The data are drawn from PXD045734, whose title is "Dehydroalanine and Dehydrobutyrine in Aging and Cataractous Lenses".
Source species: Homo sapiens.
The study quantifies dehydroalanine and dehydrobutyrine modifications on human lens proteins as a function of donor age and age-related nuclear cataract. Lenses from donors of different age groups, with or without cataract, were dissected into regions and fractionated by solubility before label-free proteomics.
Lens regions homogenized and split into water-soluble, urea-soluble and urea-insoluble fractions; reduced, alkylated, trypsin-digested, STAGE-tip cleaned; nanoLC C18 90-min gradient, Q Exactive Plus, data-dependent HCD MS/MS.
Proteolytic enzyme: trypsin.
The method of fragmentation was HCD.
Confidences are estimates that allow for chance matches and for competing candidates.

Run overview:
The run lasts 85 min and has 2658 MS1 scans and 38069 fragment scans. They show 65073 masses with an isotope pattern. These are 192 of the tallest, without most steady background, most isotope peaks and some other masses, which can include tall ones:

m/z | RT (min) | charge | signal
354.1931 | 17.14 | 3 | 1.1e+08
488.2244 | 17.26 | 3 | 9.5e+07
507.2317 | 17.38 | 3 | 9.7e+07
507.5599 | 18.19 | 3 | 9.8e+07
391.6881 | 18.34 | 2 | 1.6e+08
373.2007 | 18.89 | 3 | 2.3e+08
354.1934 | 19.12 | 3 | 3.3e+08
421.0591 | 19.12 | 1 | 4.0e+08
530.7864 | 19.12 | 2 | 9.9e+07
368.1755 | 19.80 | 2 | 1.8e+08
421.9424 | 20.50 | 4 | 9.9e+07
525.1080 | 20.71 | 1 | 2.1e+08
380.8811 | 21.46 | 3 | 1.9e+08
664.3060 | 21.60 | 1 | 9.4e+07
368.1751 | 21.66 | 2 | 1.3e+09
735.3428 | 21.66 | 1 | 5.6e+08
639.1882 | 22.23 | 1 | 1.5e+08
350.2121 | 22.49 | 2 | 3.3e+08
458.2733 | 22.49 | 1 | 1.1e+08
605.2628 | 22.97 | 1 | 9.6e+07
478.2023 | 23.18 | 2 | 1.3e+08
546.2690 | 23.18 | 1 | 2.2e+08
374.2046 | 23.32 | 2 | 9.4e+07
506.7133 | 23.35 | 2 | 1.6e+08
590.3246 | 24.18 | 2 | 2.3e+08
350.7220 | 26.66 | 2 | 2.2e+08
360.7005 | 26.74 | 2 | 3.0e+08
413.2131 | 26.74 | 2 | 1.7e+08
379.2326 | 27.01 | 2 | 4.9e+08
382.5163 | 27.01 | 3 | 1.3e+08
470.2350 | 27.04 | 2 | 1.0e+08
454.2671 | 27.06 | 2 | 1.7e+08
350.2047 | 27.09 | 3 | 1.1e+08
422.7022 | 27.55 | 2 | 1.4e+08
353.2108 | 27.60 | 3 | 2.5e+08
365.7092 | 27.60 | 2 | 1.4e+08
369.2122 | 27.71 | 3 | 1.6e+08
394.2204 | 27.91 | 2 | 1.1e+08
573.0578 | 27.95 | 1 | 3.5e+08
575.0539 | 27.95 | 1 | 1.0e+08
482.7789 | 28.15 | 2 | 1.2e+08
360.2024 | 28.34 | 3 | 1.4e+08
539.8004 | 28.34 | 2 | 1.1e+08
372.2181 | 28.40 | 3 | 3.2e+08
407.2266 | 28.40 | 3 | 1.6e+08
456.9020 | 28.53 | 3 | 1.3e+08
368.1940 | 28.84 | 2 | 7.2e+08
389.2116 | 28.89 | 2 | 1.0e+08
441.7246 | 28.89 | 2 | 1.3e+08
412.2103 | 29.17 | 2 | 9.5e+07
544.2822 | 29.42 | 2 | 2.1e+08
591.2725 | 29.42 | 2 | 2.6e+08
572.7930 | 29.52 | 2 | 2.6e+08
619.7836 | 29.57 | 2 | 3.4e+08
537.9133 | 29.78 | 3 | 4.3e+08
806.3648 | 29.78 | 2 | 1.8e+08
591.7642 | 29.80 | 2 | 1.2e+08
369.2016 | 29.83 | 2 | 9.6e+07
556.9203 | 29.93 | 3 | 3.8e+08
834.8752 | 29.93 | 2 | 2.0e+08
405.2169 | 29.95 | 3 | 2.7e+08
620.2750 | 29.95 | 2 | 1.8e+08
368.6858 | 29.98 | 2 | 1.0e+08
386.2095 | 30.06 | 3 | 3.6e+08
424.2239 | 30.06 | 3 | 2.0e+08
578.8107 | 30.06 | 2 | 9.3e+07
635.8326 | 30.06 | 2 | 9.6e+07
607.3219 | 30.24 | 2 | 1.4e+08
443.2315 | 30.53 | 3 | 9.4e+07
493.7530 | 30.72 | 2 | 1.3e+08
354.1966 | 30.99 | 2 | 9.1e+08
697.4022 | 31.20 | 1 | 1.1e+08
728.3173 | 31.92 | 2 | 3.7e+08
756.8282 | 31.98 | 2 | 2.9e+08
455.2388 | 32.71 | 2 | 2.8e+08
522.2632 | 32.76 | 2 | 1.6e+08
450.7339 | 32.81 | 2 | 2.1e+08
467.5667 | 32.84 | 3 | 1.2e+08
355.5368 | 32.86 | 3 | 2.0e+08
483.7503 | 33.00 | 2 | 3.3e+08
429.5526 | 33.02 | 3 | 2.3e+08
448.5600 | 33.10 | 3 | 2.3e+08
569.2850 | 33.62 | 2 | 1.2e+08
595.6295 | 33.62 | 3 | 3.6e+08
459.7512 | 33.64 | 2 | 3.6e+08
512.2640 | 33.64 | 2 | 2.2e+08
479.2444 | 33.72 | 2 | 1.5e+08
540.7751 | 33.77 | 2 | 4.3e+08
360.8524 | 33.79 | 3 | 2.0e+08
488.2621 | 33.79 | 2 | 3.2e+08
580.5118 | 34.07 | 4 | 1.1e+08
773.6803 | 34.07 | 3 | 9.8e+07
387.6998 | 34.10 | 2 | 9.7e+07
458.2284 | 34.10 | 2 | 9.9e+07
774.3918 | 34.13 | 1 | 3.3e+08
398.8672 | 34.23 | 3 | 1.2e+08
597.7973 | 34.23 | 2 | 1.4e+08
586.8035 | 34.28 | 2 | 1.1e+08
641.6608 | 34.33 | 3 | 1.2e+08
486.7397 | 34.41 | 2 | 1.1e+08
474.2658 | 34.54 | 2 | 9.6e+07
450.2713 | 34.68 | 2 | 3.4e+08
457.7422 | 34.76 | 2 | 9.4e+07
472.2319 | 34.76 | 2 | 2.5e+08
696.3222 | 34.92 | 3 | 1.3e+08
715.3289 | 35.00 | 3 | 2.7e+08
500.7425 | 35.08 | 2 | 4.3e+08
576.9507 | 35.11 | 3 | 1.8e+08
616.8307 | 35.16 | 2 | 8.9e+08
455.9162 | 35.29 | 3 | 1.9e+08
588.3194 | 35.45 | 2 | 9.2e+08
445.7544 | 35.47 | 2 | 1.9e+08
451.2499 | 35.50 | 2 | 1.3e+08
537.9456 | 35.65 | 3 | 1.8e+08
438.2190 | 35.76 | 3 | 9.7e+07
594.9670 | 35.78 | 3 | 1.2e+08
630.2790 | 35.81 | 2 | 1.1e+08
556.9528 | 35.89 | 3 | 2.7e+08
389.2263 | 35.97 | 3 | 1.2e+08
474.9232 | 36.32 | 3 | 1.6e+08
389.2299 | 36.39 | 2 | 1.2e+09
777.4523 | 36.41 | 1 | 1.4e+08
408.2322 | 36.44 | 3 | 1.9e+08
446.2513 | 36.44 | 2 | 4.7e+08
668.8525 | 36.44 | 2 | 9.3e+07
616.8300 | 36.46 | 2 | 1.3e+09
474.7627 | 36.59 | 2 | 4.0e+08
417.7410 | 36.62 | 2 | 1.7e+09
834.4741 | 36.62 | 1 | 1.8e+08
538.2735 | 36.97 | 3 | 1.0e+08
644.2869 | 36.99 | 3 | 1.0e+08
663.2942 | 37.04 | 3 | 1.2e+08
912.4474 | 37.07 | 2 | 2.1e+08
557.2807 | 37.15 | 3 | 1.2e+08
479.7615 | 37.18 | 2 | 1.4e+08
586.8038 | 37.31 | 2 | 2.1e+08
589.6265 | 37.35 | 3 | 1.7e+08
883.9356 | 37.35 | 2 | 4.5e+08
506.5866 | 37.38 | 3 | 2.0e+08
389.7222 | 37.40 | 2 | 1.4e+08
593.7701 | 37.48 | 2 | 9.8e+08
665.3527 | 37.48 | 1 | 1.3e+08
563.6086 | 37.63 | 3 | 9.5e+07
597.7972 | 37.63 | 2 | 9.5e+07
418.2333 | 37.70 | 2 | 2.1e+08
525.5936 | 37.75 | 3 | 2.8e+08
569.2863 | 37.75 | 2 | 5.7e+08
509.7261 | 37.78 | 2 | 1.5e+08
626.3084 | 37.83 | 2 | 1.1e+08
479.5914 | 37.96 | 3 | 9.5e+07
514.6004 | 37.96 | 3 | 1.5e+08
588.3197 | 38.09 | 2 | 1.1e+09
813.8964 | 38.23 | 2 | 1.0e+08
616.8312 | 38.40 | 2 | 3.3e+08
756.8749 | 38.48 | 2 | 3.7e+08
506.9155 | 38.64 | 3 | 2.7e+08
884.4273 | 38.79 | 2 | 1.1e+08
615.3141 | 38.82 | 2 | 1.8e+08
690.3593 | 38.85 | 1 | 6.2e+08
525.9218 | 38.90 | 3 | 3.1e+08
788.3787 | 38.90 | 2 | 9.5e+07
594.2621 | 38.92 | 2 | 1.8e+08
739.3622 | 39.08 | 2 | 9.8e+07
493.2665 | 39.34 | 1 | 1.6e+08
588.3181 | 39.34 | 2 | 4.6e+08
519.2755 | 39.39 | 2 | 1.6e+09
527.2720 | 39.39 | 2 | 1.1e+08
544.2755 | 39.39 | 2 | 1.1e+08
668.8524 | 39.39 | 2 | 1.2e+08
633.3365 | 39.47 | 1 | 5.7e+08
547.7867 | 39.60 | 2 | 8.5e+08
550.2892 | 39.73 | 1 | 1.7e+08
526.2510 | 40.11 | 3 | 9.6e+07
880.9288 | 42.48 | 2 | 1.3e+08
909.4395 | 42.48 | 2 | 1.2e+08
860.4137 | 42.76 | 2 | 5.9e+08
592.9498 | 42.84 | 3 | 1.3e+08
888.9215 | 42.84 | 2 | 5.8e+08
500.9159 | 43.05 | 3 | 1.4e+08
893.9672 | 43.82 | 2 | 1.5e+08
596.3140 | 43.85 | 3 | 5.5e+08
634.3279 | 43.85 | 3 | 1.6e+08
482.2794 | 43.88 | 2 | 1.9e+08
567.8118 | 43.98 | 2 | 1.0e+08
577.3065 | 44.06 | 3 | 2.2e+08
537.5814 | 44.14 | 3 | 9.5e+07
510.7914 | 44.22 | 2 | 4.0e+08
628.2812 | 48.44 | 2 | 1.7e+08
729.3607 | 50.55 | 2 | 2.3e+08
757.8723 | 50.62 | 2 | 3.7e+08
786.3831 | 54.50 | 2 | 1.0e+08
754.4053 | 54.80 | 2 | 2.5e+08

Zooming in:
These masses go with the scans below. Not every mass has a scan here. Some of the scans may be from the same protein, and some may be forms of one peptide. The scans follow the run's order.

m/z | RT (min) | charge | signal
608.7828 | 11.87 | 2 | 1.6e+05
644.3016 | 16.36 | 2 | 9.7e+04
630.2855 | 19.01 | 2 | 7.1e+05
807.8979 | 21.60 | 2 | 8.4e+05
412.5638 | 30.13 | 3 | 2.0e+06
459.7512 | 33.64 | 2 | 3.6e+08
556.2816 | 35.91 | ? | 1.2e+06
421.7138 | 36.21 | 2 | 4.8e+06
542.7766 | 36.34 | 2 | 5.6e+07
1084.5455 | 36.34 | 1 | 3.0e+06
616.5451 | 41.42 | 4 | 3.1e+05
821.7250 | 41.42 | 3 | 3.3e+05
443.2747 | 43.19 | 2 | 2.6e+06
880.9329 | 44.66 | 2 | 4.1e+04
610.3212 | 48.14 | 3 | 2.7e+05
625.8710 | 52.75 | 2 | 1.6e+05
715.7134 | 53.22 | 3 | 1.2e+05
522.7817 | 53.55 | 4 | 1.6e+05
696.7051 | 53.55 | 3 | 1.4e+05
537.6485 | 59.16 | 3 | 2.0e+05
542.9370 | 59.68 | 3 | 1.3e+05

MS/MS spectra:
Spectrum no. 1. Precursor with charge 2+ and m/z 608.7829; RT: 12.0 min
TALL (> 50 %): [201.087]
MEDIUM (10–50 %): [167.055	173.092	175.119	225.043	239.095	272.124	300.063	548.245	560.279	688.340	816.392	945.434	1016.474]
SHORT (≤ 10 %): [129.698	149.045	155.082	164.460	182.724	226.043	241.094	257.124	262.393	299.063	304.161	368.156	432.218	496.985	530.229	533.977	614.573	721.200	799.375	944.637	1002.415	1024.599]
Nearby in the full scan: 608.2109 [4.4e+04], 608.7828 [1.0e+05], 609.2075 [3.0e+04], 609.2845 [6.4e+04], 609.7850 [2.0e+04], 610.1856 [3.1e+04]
Peak annotations:
173.092  a2+
175.119  y1+
201.087  b2+
257.124  QQ internal
272.124  b3+
304.161  y2+
432.218  y3+
560.279  y4+
688.340  y5+
799.375  y6-NH3+
816.392  y6+
945.434  y7+
1016.474  y8+
Putative IDs:
1. AEAEQQQQER - 0.99
Protein: Phakinin (BFSP2, Q13515)

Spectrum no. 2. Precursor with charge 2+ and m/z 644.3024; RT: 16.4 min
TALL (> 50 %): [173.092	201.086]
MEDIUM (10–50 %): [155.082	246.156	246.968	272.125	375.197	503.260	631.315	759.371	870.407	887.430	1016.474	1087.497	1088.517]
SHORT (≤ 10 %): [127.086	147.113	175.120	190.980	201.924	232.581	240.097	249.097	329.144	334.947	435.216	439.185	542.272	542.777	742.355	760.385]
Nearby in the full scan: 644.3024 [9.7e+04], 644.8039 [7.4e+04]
Relative to scan 1, this peptide measures about 71.04 Da heavier. Recurring here: scan 1's b2+ and b3+. Moved by the same mass: scan 1's y1+ to 246.156 (y2+ here), y2+ to 375.197 (y3+ here), y3+ to 503.260 (y4+ here), y4+ to 631.315 (y5+ here), y5+ to 759.371 (y6+ here).
Peak annotations:
173.092  a2+
201.086  b2+
246.156  y2+
272.125  b3+
329.144  AEQ internal
375.197  y3+
435.216  y7-H2O++
503.260  y4+
631.315  y5+
759.371  y6+
870.407  y7-NH3+
887.430  y7+
1016.474  y8+
Putative IDs:
1. AEAEQQQQERA - 0.99
Protein: Phakinin (BFSP2, Q13515)

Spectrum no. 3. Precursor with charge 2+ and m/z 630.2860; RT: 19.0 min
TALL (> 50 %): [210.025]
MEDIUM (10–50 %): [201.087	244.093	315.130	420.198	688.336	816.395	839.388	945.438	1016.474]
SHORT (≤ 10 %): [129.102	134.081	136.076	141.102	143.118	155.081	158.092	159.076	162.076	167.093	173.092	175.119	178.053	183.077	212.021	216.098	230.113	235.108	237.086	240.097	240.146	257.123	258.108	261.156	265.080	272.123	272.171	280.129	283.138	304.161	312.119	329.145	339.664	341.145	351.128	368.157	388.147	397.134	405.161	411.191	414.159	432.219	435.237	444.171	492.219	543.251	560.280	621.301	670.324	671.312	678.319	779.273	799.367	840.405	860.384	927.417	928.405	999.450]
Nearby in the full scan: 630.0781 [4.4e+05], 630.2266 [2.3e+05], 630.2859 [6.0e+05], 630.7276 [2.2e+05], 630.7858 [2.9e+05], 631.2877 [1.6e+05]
Against scan 1, this peptide measures about 43.01 Da heavier. Recurring here: scan 1's y1+, y2+, y3+, y4+, y5+, y6+, y7+ and y8+. Moved by the same mass: scan 1's b2+ to 244.093, b3+ to 315.130.
Peak annotations:
158.092  y1-NH3+
175.119  y1+
216.098  a2+
244.093  b2+
304.161  y2+
315.130  b3+
329.145  AEQ internal
432.219  y3+
444.171  b4+
543.251  y4-NH3+
560.280  y4+
670.324  y5-H2O+
671.312  y5-NH3+
688.336  y5+
799.367  y6-NH3+
816.395  y6+
928.405  y7-NH3+
945.438  y7+
999.450  y8-NH3+
1016.474  y8+
Putative IDs:
1. [+43.0058]-AEAEQQQQER - 0.85
Protein: Phakinin (BFSP2, Q13515)

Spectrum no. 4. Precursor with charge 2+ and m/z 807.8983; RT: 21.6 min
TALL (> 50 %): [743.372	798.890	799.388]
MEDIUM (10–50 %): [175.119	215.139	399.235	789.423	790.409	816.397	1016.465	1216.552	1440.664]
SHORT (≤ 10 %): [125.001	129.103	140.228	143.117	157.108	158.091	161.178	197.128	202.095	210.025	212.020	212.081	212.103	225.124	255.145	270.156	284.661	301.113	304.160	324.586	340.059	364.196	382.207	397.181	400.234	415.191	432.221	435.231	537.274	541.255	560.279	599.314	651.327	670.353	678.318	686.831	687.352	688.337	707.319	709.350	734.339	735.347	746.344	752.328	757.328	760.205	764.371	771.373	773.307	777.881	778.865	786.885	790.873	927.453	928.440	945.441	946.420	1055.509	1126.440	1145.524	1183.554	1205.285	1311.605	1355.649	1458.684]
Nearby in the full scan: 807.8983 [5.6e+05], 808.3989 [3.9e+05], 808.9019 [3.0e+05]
Relative to scan 1, the neutral mass is about 398.23 Da heavier. Recurring here: scan 1's y1+, y2+, y3+, y4+, y5+, y6+, y7+ and y8+. Shifted by that mass: that scan's b2+ to 599.314 (b5+ here), b3+ to 670.353 (b6+ here).
Peak annotations:
157.108  y1-H2O+
158.091  y1-NH3+
175.119  y1+
215.139  a2+
225.124  b2-H2O+
304.160  y2+
382.207  b3-NH3+
399.235  b3+
415.191  y3-NH3+
432.221  y3+
560.279  y4+
599.314  b5+
670.353  b6+
678.318  y11-NH3++
686.831  y11++
688.337  y5+
743.372  y12++
798.890  precursor-H2O++
799.388  b7+
816.397  y6+
927.453  b8+
945.441  y7+
1016.465  y8+
1055.509  b9+
1145.524  y9+
1183.554  b10+
1216.552  y10+
1311.605  b11+
1355.649  y11-NH3+
1440.664  b12+
Putative IDs:
1. EIRAEAEQQQQER - 0.99
Protein: Phakinin (BFSP2, Q13515)

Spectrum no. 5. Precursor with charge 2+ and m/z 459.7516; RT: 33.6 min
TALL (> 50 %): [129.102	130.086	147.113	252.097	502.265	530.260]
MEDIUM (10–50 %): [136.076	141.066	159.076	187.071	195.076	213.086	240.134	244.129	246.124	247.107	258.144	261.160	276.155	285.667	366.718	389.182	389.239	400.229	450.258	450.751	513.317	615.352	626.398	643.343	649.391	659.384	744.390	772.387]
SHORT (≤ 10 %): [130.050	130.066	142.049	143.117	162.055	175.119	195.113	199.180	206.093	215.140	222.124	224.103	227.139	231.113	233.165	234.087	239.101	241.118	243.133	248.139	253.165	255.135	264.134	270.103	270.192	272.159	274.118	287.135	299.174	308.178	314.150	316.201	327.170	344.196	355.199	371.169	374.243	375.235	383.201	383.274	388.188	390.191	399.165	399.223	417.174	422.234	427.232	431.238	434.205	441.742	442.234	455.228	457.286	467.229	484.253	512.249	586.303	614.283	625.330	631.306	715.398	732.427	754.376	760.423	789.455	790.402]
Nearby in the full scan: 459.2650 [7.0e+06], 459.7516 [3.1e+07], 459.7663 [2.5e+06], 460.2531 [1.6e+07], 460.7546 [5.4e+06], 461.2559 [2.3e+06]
Peak annotations:
129.102  y1-H2O+
130.086  y1-NH3+
147.113  y1+
159.076  b1+
258.144  y2-H2O+
276.155  y2+
389.239  y3+
450.751  precursor-H2O++
502.265  a4+
512.249  b4-H2O+
530.260  b4+
625.330  b5-H2O+
643.343  b5+
744.390  a6+
754.376  b6-H2O+
760.423  y6+
772.387  b6+
Putative IDs:
1. [+57.0215]-TKENLEK - 0.75
Protein: Caveolae-associated protein 1 (CAVIN1, Q6NZI2), if the peptide is right

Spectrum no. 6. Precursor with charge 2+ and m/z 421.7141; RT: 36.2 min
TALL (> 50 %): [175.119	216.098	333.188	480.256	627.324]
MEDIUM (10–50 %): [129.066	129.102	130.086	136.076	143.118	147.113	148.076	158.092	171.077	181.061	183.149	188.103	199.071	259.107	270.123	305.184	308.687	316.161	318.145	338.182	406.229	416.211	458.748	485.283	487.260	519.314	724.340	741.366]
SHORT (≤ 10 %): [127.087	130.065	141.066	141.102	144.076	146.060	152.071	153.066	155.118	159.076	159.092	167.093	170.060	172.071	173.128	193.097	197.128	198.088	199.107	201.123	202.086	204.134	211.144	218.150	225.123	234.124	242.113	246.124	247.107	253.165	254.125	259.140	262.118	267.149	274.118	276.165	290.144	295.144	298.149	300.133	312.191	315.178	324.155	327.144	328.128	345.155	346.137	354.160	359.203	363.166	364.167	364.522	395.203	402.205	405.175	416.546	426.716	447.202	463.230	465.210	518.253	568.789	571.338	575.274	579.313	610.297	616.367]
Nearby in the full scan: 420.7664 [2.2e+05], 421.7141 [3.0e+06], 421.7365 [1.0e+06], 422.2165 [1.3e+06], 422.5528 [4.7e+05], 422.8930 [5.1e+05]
Peak annotations:
141.066  GT-H2O internal
158.092  y1-NH3+
159.076  GT internal
175.119  y1+
188.103  a2+
198.088  b2-H2O+
199.071  b2-NH3+
216.098  b2+
234.124  NF-CO internal
259.140  y2-NH3+
262.118  NF internal
267.149  FF-CO internal
276.165  y2+
295.144  FF internal
315.178  y3-H2O+
316.161  y3-NH3+
333.188  y3+
345.155  b3-H2O+
346.137  b3-NH3+
363.166  b3+
463.230  y4-NH3+
480.256  y4+
610.297  y5-NH3+
627.324  y5+
724.340  y6-NH3+
741.366  y6+
Putative IDs:
1. TNFFGTR - 0.99
Protein: Carbonyl reductase [NADPH] 1 (CBR1, P16152)

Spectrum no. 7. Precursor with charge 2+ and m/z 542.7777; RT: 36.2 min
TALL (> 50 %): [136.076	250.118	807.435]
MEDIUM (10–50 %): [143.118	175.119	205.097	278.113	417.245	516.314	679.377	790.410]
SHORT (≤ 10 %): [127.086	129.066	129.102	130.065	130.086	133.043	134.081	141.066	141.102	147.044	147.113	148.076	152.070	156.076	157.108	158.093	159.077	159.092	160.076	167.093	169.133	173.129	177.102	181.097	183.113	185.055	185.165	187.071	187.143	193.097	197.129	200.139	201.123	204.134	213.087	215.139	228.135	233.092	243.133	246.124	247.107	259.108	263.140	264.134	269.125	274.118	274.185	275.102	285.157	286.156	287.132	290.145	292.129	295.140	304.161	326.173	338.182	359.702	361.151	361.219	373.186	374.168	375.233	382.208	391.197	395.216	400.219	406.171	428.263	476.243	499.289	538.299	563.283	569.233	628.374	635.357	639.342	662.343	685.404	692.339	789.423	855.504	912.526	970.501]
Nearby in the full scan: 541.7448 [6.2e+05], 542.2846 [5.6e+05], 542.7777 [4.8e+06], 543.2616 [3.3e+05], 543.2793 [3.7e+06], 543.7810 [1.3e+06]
Peak annotations:
136.076  immonium Y
157.108  y1-H2O+
158.093  y1-NH3+
175.119  y1+
215.139  LE-CO internal
243.133  LE internal
250.118  a2+
263.140  YV internal
264.134  YQ-CO internal
278.113  b2+
287.132  y2-NH3+
292.129  YQ internal
304.161  y2+
391.197  QYV internal
395.216  y6-H2O++
400.219  y3-NH3+
406.171  b3+
417.245  y3+
499.289  y4-NH3+
516.314  y4+
569.233  b4+
679.377  y5+
789.423  y6-H2O+
790.410  y6-NH3+
807.435  y6+
970.501  y7+
Putative IDs:
1. [+57.0215]-GYQYVLER - 0.85
Protein: Beta-crystallin A2 (CRYBA2, P53672)

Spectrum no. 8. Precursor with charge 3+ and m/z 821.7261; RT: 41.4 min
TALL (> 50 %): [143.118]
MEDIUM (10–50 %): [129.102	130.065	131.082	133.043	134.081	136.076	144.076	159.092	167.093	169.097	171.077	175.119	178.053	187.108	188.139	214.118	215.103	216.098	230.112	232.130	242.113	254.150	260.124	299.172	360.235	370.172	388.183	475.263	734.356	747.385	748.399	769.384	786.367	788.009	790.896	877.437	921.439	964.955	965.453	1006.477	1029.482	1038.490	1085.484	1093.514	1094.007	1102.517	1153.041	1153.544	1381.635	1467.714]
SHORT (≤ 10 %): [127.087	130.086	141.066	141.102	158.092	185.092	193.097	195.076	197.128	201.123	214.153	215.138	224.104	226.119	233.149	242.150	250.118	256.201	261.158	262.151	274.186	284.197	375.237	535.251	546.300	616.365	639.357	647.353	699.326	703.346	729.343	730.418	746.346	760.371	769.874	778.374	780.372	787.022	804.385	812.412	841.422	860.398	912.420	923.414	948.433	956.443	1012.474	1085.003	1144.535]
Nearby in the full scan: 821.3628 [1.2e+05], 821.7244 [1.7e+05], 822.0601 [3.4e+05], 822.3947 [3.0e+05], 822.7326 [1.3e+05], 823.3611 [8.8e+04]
Peak annotations:
129.102  y1-H2O+
130.086  y1-NH3+
131.082  a1+
133.043  immonium C(cam)
232.130  a2+
242.113  b2-H2O+
260.124  b2+
360.235  y3+
370.172  b3-H2O+
388.183  b3+
475.263  y4+
535.251  b4+
546.300  y5+
647.353  y6+
729.343  b12++
734.356  y13++
748.399  y7+
790.896  y14++
841.422  y15++
877.437  y8+
921.439  y16++
956.443  y17-NH3++
964.955  y17++
965.453  y17++ 13C
1006.477  y9+
1029.482  y18-H2O++
1038.490  y18++
1093.514  y19-H2O++
1094.007  y19-NH3++
1102.517  y19++
1144.535  y20-NH3++
1153.041  y20++
1153.544  y10+
1467.714  y13+
Putative IDs:
1. [+57.0215]-TTQFSC[+57.0215]TLGEKFEETTADGRK - 0.85
Protein: Fatty acid-binding protein 5 (FABP5, Q01469)

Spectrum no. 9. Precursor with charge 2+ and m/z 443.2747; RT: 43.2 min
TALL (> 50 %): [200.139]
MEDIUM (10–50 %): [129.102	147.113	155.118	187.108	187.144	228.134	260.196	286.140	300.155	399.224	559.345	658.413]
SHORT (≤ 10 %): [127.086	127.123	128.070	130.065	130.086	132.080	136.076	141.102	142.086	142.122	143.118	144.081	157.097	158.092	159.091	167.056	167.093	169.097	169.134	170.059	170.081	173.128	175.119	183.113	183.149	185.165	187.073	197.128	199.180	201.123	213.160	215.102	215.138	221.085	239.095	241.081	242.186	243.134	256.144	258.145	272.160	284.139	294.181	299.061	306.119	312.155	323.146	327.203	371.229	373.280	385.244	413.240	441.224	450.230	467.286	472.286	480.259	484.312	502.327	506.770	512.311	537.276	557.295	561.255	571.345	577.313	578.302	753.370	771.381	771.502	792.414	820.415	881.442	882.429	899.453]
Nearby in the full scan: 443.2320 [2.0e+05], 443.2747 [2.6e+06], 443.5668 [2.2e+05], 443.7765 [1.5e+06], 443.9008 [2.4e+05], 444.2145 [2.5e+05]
Peak annotations:
129.102  y1-H2O+
130.086  y1-NH3+
147.113  y1+
157.097  VG internal
185.165  LV-CO internal
187.073  GE internal
200.139  a2+
213.160  LV internal
215.138  EI-CO internal
228.134  b2+
242.186  y2-H2O+
243.134  EI internal
260.196  y2+
286.140  VGE internal
300.155  GEI internal
327.203  b3+
373.280  y3+
399.224  LVGE internal
413.240  GEII internal
484.312  y4-H2O+
502.327  y4+
559.345  y5+
658.413  y6+
771.502  y7+
Putative IDs:
1. [+57.0215]-GLVGEIIK - 0.85
Protein: Nucleoside diphosphate kinase B (NME2, P22392) (or a close relative)

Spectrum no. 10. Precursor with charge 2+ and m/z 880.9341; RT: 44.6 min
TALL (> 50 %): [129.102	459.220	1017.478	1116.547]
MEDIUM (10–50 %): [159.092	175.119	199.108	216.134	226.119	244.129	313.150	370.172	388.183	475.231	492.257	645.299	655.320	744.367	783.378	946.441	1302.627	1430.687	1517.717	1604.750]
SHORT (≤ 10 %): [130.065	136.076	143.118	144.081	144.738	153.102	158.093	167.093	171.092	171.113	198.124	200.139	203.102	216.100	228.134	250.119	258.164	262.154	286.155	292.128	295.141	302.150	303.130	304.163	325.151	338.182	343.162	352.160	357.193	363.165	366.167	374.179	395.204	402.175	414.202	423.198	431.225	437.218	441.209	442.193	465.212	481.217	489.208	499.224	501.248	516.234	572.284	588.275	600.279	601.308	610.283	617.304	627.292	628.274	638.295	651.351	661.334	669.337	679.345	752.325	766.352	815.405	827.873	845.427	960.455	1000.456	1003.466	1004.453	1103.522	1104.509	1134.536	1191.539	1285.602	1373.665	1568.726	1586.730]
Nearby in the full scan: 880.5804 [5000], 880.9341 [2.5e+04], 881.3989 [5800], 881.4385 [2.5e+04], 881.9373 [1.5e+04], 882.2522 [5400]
Peak annotations:
129.102  a1+
136.076  immonium Y
143.118  VA-CO internal
158.093  y1-NH3+
159.092  immonium W
171.113  VA internal
175.119  y1+
216.134  a2+
226.119  b2-H2O+
244.129  b2+
286.155  WV internal
292.128  YQ internal
303.130  SSGA internal
313.150  b3-H2O+
338.182  y2+
357.193  AWV internal
363.165  AYQ internal
370.172  b4-H2O+
388.183  b4+
395.204  y3+
402.175  SGAW internal
431.225  a5+
441.209  b5-H2O+
459.220  b5+
465.212  y7-NH3++
475.231  y4-NH3+
492.257  y4+
617.304  a6+
627.292  b6-H2O+
638.295  y5-NH3+
645.299  b6+
655.320  y5+
744.367  b7+
766.352  y6-NH3+
783.378  y6+
815.405  b8+
946.441  y7+
960.455  b9-H2O+
1000.456  y8-NH3+
1017.478  y8+
1116.547  y9+
1285.602  y10-NH3+
1302.627  y10+
1373.665  y11+
1430.687  y12+
1517.717  y13+
1568.726  b14-H2O+
1586.730  b14+
1604.750  y14+
Putative IDs:
1. [+57.0215]-VSSGAWVAYQYPGYR - 0.80
Protein: Beta-crystallin A2 (CRYBA2, P53672), if the peptide is right

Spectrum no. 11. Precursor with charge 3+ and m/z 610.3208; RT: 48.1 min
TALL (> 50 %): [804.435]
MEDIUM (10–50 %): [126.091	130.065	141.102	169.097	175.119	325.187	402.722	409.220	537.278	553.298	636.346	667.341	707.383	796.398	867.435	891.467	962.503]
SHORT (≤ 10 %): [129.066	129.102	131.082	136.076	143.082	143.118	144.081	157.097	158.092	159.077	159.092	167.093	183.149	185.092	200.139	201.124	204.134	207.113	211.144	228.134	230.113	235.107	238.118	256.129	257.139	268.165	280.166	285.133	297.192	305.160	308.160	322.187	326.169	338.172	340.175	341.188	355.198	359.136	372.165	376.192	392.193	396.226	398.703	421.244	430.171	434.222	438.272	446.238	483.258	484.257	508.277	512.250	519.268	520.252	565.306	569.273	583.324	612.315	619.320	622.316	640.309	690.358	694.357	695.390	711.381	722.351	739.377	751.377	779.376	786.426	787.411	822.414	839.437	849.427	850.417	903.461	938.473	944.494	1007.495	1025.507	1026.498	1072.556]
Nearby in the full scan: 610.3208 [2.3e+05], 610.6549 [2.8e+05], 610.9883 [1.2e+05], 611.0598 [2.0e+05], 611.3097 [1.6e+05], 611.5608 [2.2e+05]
Peak annotations:
136.076  immonium Y
158.092  y1-NH3+
175.119  y1+
200.139  a2+
228.134  b2+
402.722  y7++
434.222  b7++
446.238  y8++
537.278  y10-H2O++
779.376  b14++
787.411  y7-NH3+
804.435  y7+
849.427  b7-H2O+
867.435  b7+
891.467  y8+
938.473  b8+
944.494  y9-H2O+
962.503  y9+
1007.495  b9-H2O+
1025.507  b9+
Putative IDs:
1. INVHHHEASGGRYVPR - 0.65
Protein: Tubulin beta 8B (TUBB8B, A6NNZ2), if the peptide is right

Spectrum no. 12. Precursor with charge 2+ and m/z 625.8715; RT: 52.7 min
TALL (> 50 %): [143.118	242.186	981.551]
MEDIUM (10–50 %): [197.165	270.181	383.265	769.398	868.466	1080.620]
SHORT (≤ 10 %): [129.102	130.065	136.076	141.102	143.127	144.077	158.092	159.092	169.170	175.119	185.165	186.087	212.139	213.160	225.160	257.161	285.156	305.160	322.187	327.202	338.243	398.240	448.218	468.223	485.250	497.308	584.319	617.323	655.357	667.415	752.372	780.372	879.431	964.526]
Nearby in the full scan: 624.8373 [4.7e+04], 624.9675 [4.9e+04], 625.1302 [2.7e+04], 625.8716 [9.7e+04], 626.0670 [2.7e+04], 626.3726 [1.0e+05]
Peak annotations:
136.076  immonium Y
143.118  a1+
158.092  y1-NH3+
175.119  y1+
185.165  VL-CO internal
186.087  NA internal
213.160  VL internal
242.186  a2+
270.181  b2+
285.156  VNA internal
305.160  y2-NH3+
322.187  y2+
327.202  LVN internal
383.265  b3+
398.240  LVNA internal
448.218  NAVY internal
468.223  y3-NH3+
485.250  y3+
584.319  y4+
655.357  y5+
667.415  b6+
752.372  y6-NH3+
769.398  y6+
868.466  y7+
964.526  y8-NH3+
981.551  y8+
1080.620  y9+
Putative IDs:
1. [+57.0215]-LVLVNAVYFR - 0.85
Protein: Serpin B6 (SERPINB6, P35237)

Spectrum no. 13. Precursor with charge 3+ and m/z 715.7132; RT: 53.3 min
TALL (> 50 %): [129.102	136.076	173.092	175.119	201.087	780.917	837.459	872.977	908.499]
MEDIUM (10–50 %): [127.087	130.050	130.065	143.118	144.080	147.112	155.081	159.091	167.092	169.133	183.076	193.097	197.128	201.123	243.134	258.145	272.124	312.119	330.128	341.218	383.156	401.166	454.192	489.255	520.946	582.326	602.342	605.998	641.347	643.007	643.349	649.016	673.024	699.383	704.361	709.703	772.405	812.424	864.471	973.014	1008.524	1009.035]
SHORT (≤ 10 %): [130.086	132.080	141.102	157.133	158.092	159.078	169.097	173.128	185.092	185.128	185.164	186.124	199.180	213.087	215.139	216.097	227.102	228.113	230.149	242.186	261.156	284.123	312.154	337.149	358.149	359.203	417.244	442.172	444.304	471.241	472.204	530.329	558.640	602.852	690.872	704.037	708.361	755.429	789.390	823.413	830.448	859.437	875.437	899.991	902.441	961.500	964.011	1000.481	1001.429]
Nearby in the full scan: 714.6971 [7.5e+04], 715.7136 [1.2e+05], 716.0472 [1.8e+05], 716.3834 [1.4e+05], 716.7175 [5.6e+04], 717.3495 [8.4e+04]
Peak annotations:
136.076  immonium Y
157.133  AI-CO internal
158.092  y1-NH3+
173.092  a2+
175.119  y1+
183.076  b2-H2O+
185.128  AI internal
201.087  b2+
215.139  EL-CO internal
243.134  EL internal
272.124  AEA internal
312.119  b3-H2O+
330.128  b3+
358.149  YH[+57.0215] internal
383.156  b4-H2O+
401.166  b4+
444.304  y3+
454.192  b5-H2O+
472.204  b5+
602.342  y9++
605.998  y14+++
649.016  y15+++
690.872  y10-NH3++
699.383  y10++
709.703  precursor-H2O+++
772.405  y11-NH3++
780.917  y11++
837.459  y12++
864.471  y13-NH3++
872.977  y13++
899.991  y14-NH3++
908.499  y14++
964.011  y15-H2O++
973.014  y15++
1008.524  y16++
1009.035  y16++ 13C
Putative IDs:
1. EAEAAIYH[+57.0215]LQLFEELRR - 0.80
Protein: Pyruvate kinase PKM (PKM, P14618), if the peptide is right

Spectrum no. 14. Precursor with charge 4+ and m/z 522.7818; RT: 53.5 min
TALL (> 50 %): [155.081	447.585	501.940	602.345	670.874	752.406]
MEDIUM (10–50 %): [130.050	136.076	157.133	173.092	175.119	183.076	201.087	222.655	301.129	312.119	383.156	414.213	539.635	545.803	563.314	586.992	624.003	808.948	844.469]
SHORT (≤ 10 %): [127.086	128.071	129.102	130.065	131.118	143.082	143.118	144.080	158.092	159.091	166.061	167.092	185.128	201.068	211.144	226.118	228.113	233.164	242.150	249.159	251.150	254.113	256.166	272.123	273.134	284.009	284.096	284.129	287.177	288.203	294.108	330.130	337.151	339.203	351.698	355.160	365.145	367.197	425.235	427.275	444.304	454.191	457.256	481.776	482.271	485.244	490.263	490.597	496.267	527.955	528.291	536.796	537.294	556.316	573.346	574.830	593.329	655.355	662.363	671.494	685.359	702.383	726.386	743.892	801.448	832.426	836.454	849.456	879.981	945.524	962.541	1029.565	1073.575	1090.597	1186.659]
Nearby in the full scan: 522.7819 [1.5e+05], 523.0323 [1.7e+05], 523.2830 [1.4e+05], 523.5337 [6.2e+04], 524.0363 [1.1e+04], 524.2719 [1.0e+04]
Peak annotations:
136.076  immonium Y
143.082  AA internal
157.133  AI-CO internal
158.092  y1-NH3+
173.092  a2+
175.119  y1+
183.076  b2-H2O+
185.128  AI internal
201.087  b2+
222.655  y3++
242.150  LQ internal
251.150  HL internal
254.113  AEA-H2O internal
256.166  AAI internal
272.123  AEA internal
273.134  YH-CO internal
287.177  y4++
301.129  YH internal
312.119  b3-H2O+
330.130  b3+
351.698  y5++
383.156  b4-H2O+
414.213  IYH internal
425.235  y6++
427.275  y3-NH3+
444.304  y3+
447.585  y10+++
454.191  b5-H2O+
481.776  y7++
501.940  y11+++
536.796  y8-H2O++
537.294  y8-NH3++
539.635  y12+++
545.803  y8++
556.316  y4-NH3+
563.314  y13+++
573.346  y4+
586.992  y14+++
602.345  y9++
662.363  y10-NH3++
670.874  y10++
685.359  y5-NH3+
702.383  y5+
743.892  y11-NH3++
752.406  y11++
808.948  y12++
832.426  y6-NH3+
844.469  y13++
849.456  y6+
879.981  y14++
962.541  y7+
1073.575  y8-NH3+
1090.597  y8+
1186.659  y9-NH3+
Putative IDs:
1. EAEAAIYHLQLFEELRR - 0.99
Protein: Pyruvate kinase PKM (PKM, P14618)

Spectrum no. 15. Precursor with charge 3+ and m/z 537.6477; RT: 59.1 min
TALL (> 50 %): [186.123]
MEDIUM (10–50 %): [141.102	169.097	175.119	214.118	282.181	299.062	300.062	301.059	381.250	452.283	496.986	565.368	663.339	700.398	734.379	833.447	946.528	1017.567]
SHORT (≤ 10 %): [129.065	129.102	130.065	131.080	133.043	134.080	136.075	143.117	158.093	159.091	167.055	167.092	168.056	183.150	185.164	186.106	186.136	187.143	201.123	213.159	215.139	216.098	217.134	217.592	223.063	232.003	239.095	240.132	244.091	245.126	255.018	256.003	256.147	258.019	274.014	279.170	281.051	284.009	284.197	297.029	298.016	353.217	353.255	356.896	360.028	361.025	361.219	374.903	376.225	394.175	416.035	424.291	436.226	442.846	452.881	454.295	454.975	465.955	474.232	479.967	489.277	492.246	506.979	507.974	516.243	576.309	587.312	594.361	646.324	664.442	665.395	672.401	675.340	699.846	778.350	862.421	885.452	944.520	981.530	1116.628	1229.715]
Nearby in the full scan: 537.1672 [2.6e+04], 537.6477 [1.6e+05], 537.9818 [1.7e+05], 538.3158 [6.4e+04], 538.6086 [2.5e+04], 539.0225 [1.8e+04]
Peak annotations:
141.102  PA-CO internal
158.093  y1-NH3+
169.097  PA internal
175.119  y1+
185.164  LV-CO internal
186.123  a2+
213.159  LV internal
214.118  b2+
216.098  SQ internal
282.181  PAL internal
284.197  ALV internal
361.219  y3+
381.250  VPAL internal
452.283  PALVA internal
489.277  y4+
565.368  PALVAL internal
576.309  y5+
594.361  b6+
663.339  y6+
665.395  b7+
734.379  y7+
833.447  y8+
946.528  y9+
1017.567  y10+
1116.628  y11+
1229.715  y12+
Putative IDs:
1. [+57.0215]-GVPALVALVASSQSVR - 0.70
Protein: Splicing regulator ARVCF (ARVCF, O00192), if the peptide is right

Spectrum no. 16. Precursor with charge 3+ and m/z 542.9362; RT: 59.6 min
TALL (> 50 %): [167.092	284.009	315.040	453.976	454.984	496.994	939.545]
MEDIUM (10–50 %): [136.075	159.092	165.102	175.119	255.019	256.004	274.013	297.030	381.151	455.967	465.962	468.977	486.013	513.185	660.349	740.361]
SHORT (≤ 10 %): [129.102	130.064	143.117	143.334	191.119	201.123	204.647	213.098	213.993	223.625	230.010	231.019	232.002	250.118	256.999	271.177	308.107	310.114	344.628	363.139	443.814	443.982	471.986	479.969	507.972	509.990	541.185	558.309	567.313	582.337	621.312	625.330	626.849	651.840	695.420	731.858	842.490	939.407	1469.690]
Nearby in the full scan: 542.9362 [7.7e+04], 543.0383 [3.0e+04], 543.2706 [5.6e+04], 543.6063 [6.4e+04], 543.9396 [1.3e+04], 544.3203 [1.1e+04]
Peak annotations:
175.119  y1+
271.177  y2-NH3+
308.107  b2+
344.628  b5++
381.151  ADH[+57.0215] internal
541.185  C[+57.0215]ADH[+57.0215] internal
567.313  y8++
582.337  y4+
651.840  y10-NH3++
660.349  y10++
695.420  y5+
731.858  y11-NH3++
740.361  y11++
842.490  y6+
939.545  y7+
Putative IDs:
1. FC[+57.0215]ADH[+57.0215]PFLFFIR - 0.75
Protein: Serpin B8 (SERPINB8, P50452) (or a close relative), if the peptide is right

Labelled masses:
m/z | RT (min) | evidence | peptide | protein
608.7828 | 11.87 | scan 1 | AEAEQQQQER | BFSP2
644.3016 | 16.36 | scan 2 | AEAEQQQQERA | BFSP2
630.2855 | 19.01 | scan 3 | [+43.0058]-AEAEQQQQER | BFSP2
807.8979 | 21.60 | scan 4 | EIRAEAEQQQQER | BFSP2
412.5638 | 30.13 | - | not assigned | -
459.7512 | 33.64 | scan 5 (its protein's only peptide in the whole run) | [+57.0215]-TKENLEK (uncertain) | CAVIN1, if the peptide is right (rests on one peptide)
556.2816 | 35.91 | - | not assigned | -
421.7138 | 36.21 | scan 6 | TNFFGTR | CBR1
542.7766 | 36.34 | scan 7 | [+57.0215]-GYQYVLER | CRYBA2
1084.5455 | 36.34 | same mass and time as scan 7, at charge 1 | [+57.0215]-GYQYVLER | CRYBA2
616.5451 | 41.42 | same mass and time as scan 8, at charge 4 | [+57.0215]-TTQFSC[+57.0215]TLGEKFEETTADGRK | FABP5
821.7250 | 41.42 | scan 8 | [+57.0215]-TTQFSC[+57.0215]TLGEKFEETTADGRK | FABP5
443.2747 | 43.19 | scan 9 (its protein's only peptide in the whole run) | [+57.0215]-GLVGEIIK | NME2 (or a close relative) (rests on one peptide)
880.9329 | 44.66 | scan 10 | [+57.0215]-VSSGAWVAYQYPGYR (uncertain) | CRYBA2, if the peptide is right
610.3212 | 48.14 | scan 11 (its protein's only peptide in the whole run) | INVHHHEASGGRYVPR (uncertain) | TUBB8B, if the peptide is right (rests on one peptide)
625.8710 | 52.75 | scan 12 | [+57.0215]-LVLVNAVYFR | SERPINB6
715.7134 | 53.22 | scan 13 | EAEAAIYH[+57.0215]LQLFEELRR (uncertain) | PKM, if the peptide is right
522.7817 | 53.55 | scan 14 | EAEAAIYHLQLFEELRR | PKM
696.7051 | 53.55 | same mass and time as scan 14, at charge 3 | EAEAAIYHLQLFEELRR | PKM
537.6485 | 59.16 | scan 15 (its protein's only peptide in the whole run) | [+57.0215]-GVPALVALVASSQSVR (uncertain) | ARVCF, if the peptide is right (rests on one peptide)
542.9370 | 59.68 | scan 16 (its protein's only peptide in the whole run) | FC[+57.0215]ADH[+57.0215]PFLFFIR (uncertain) | SERPINB8 (or a close relative), if the peptide is right (rests on one peptide)

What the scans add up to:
- Scans 1, 2, 3 and 4: 3 peptides of Phakinin (BFSP2, Q13515). These scans cover residues 376-389 of its 415 residues.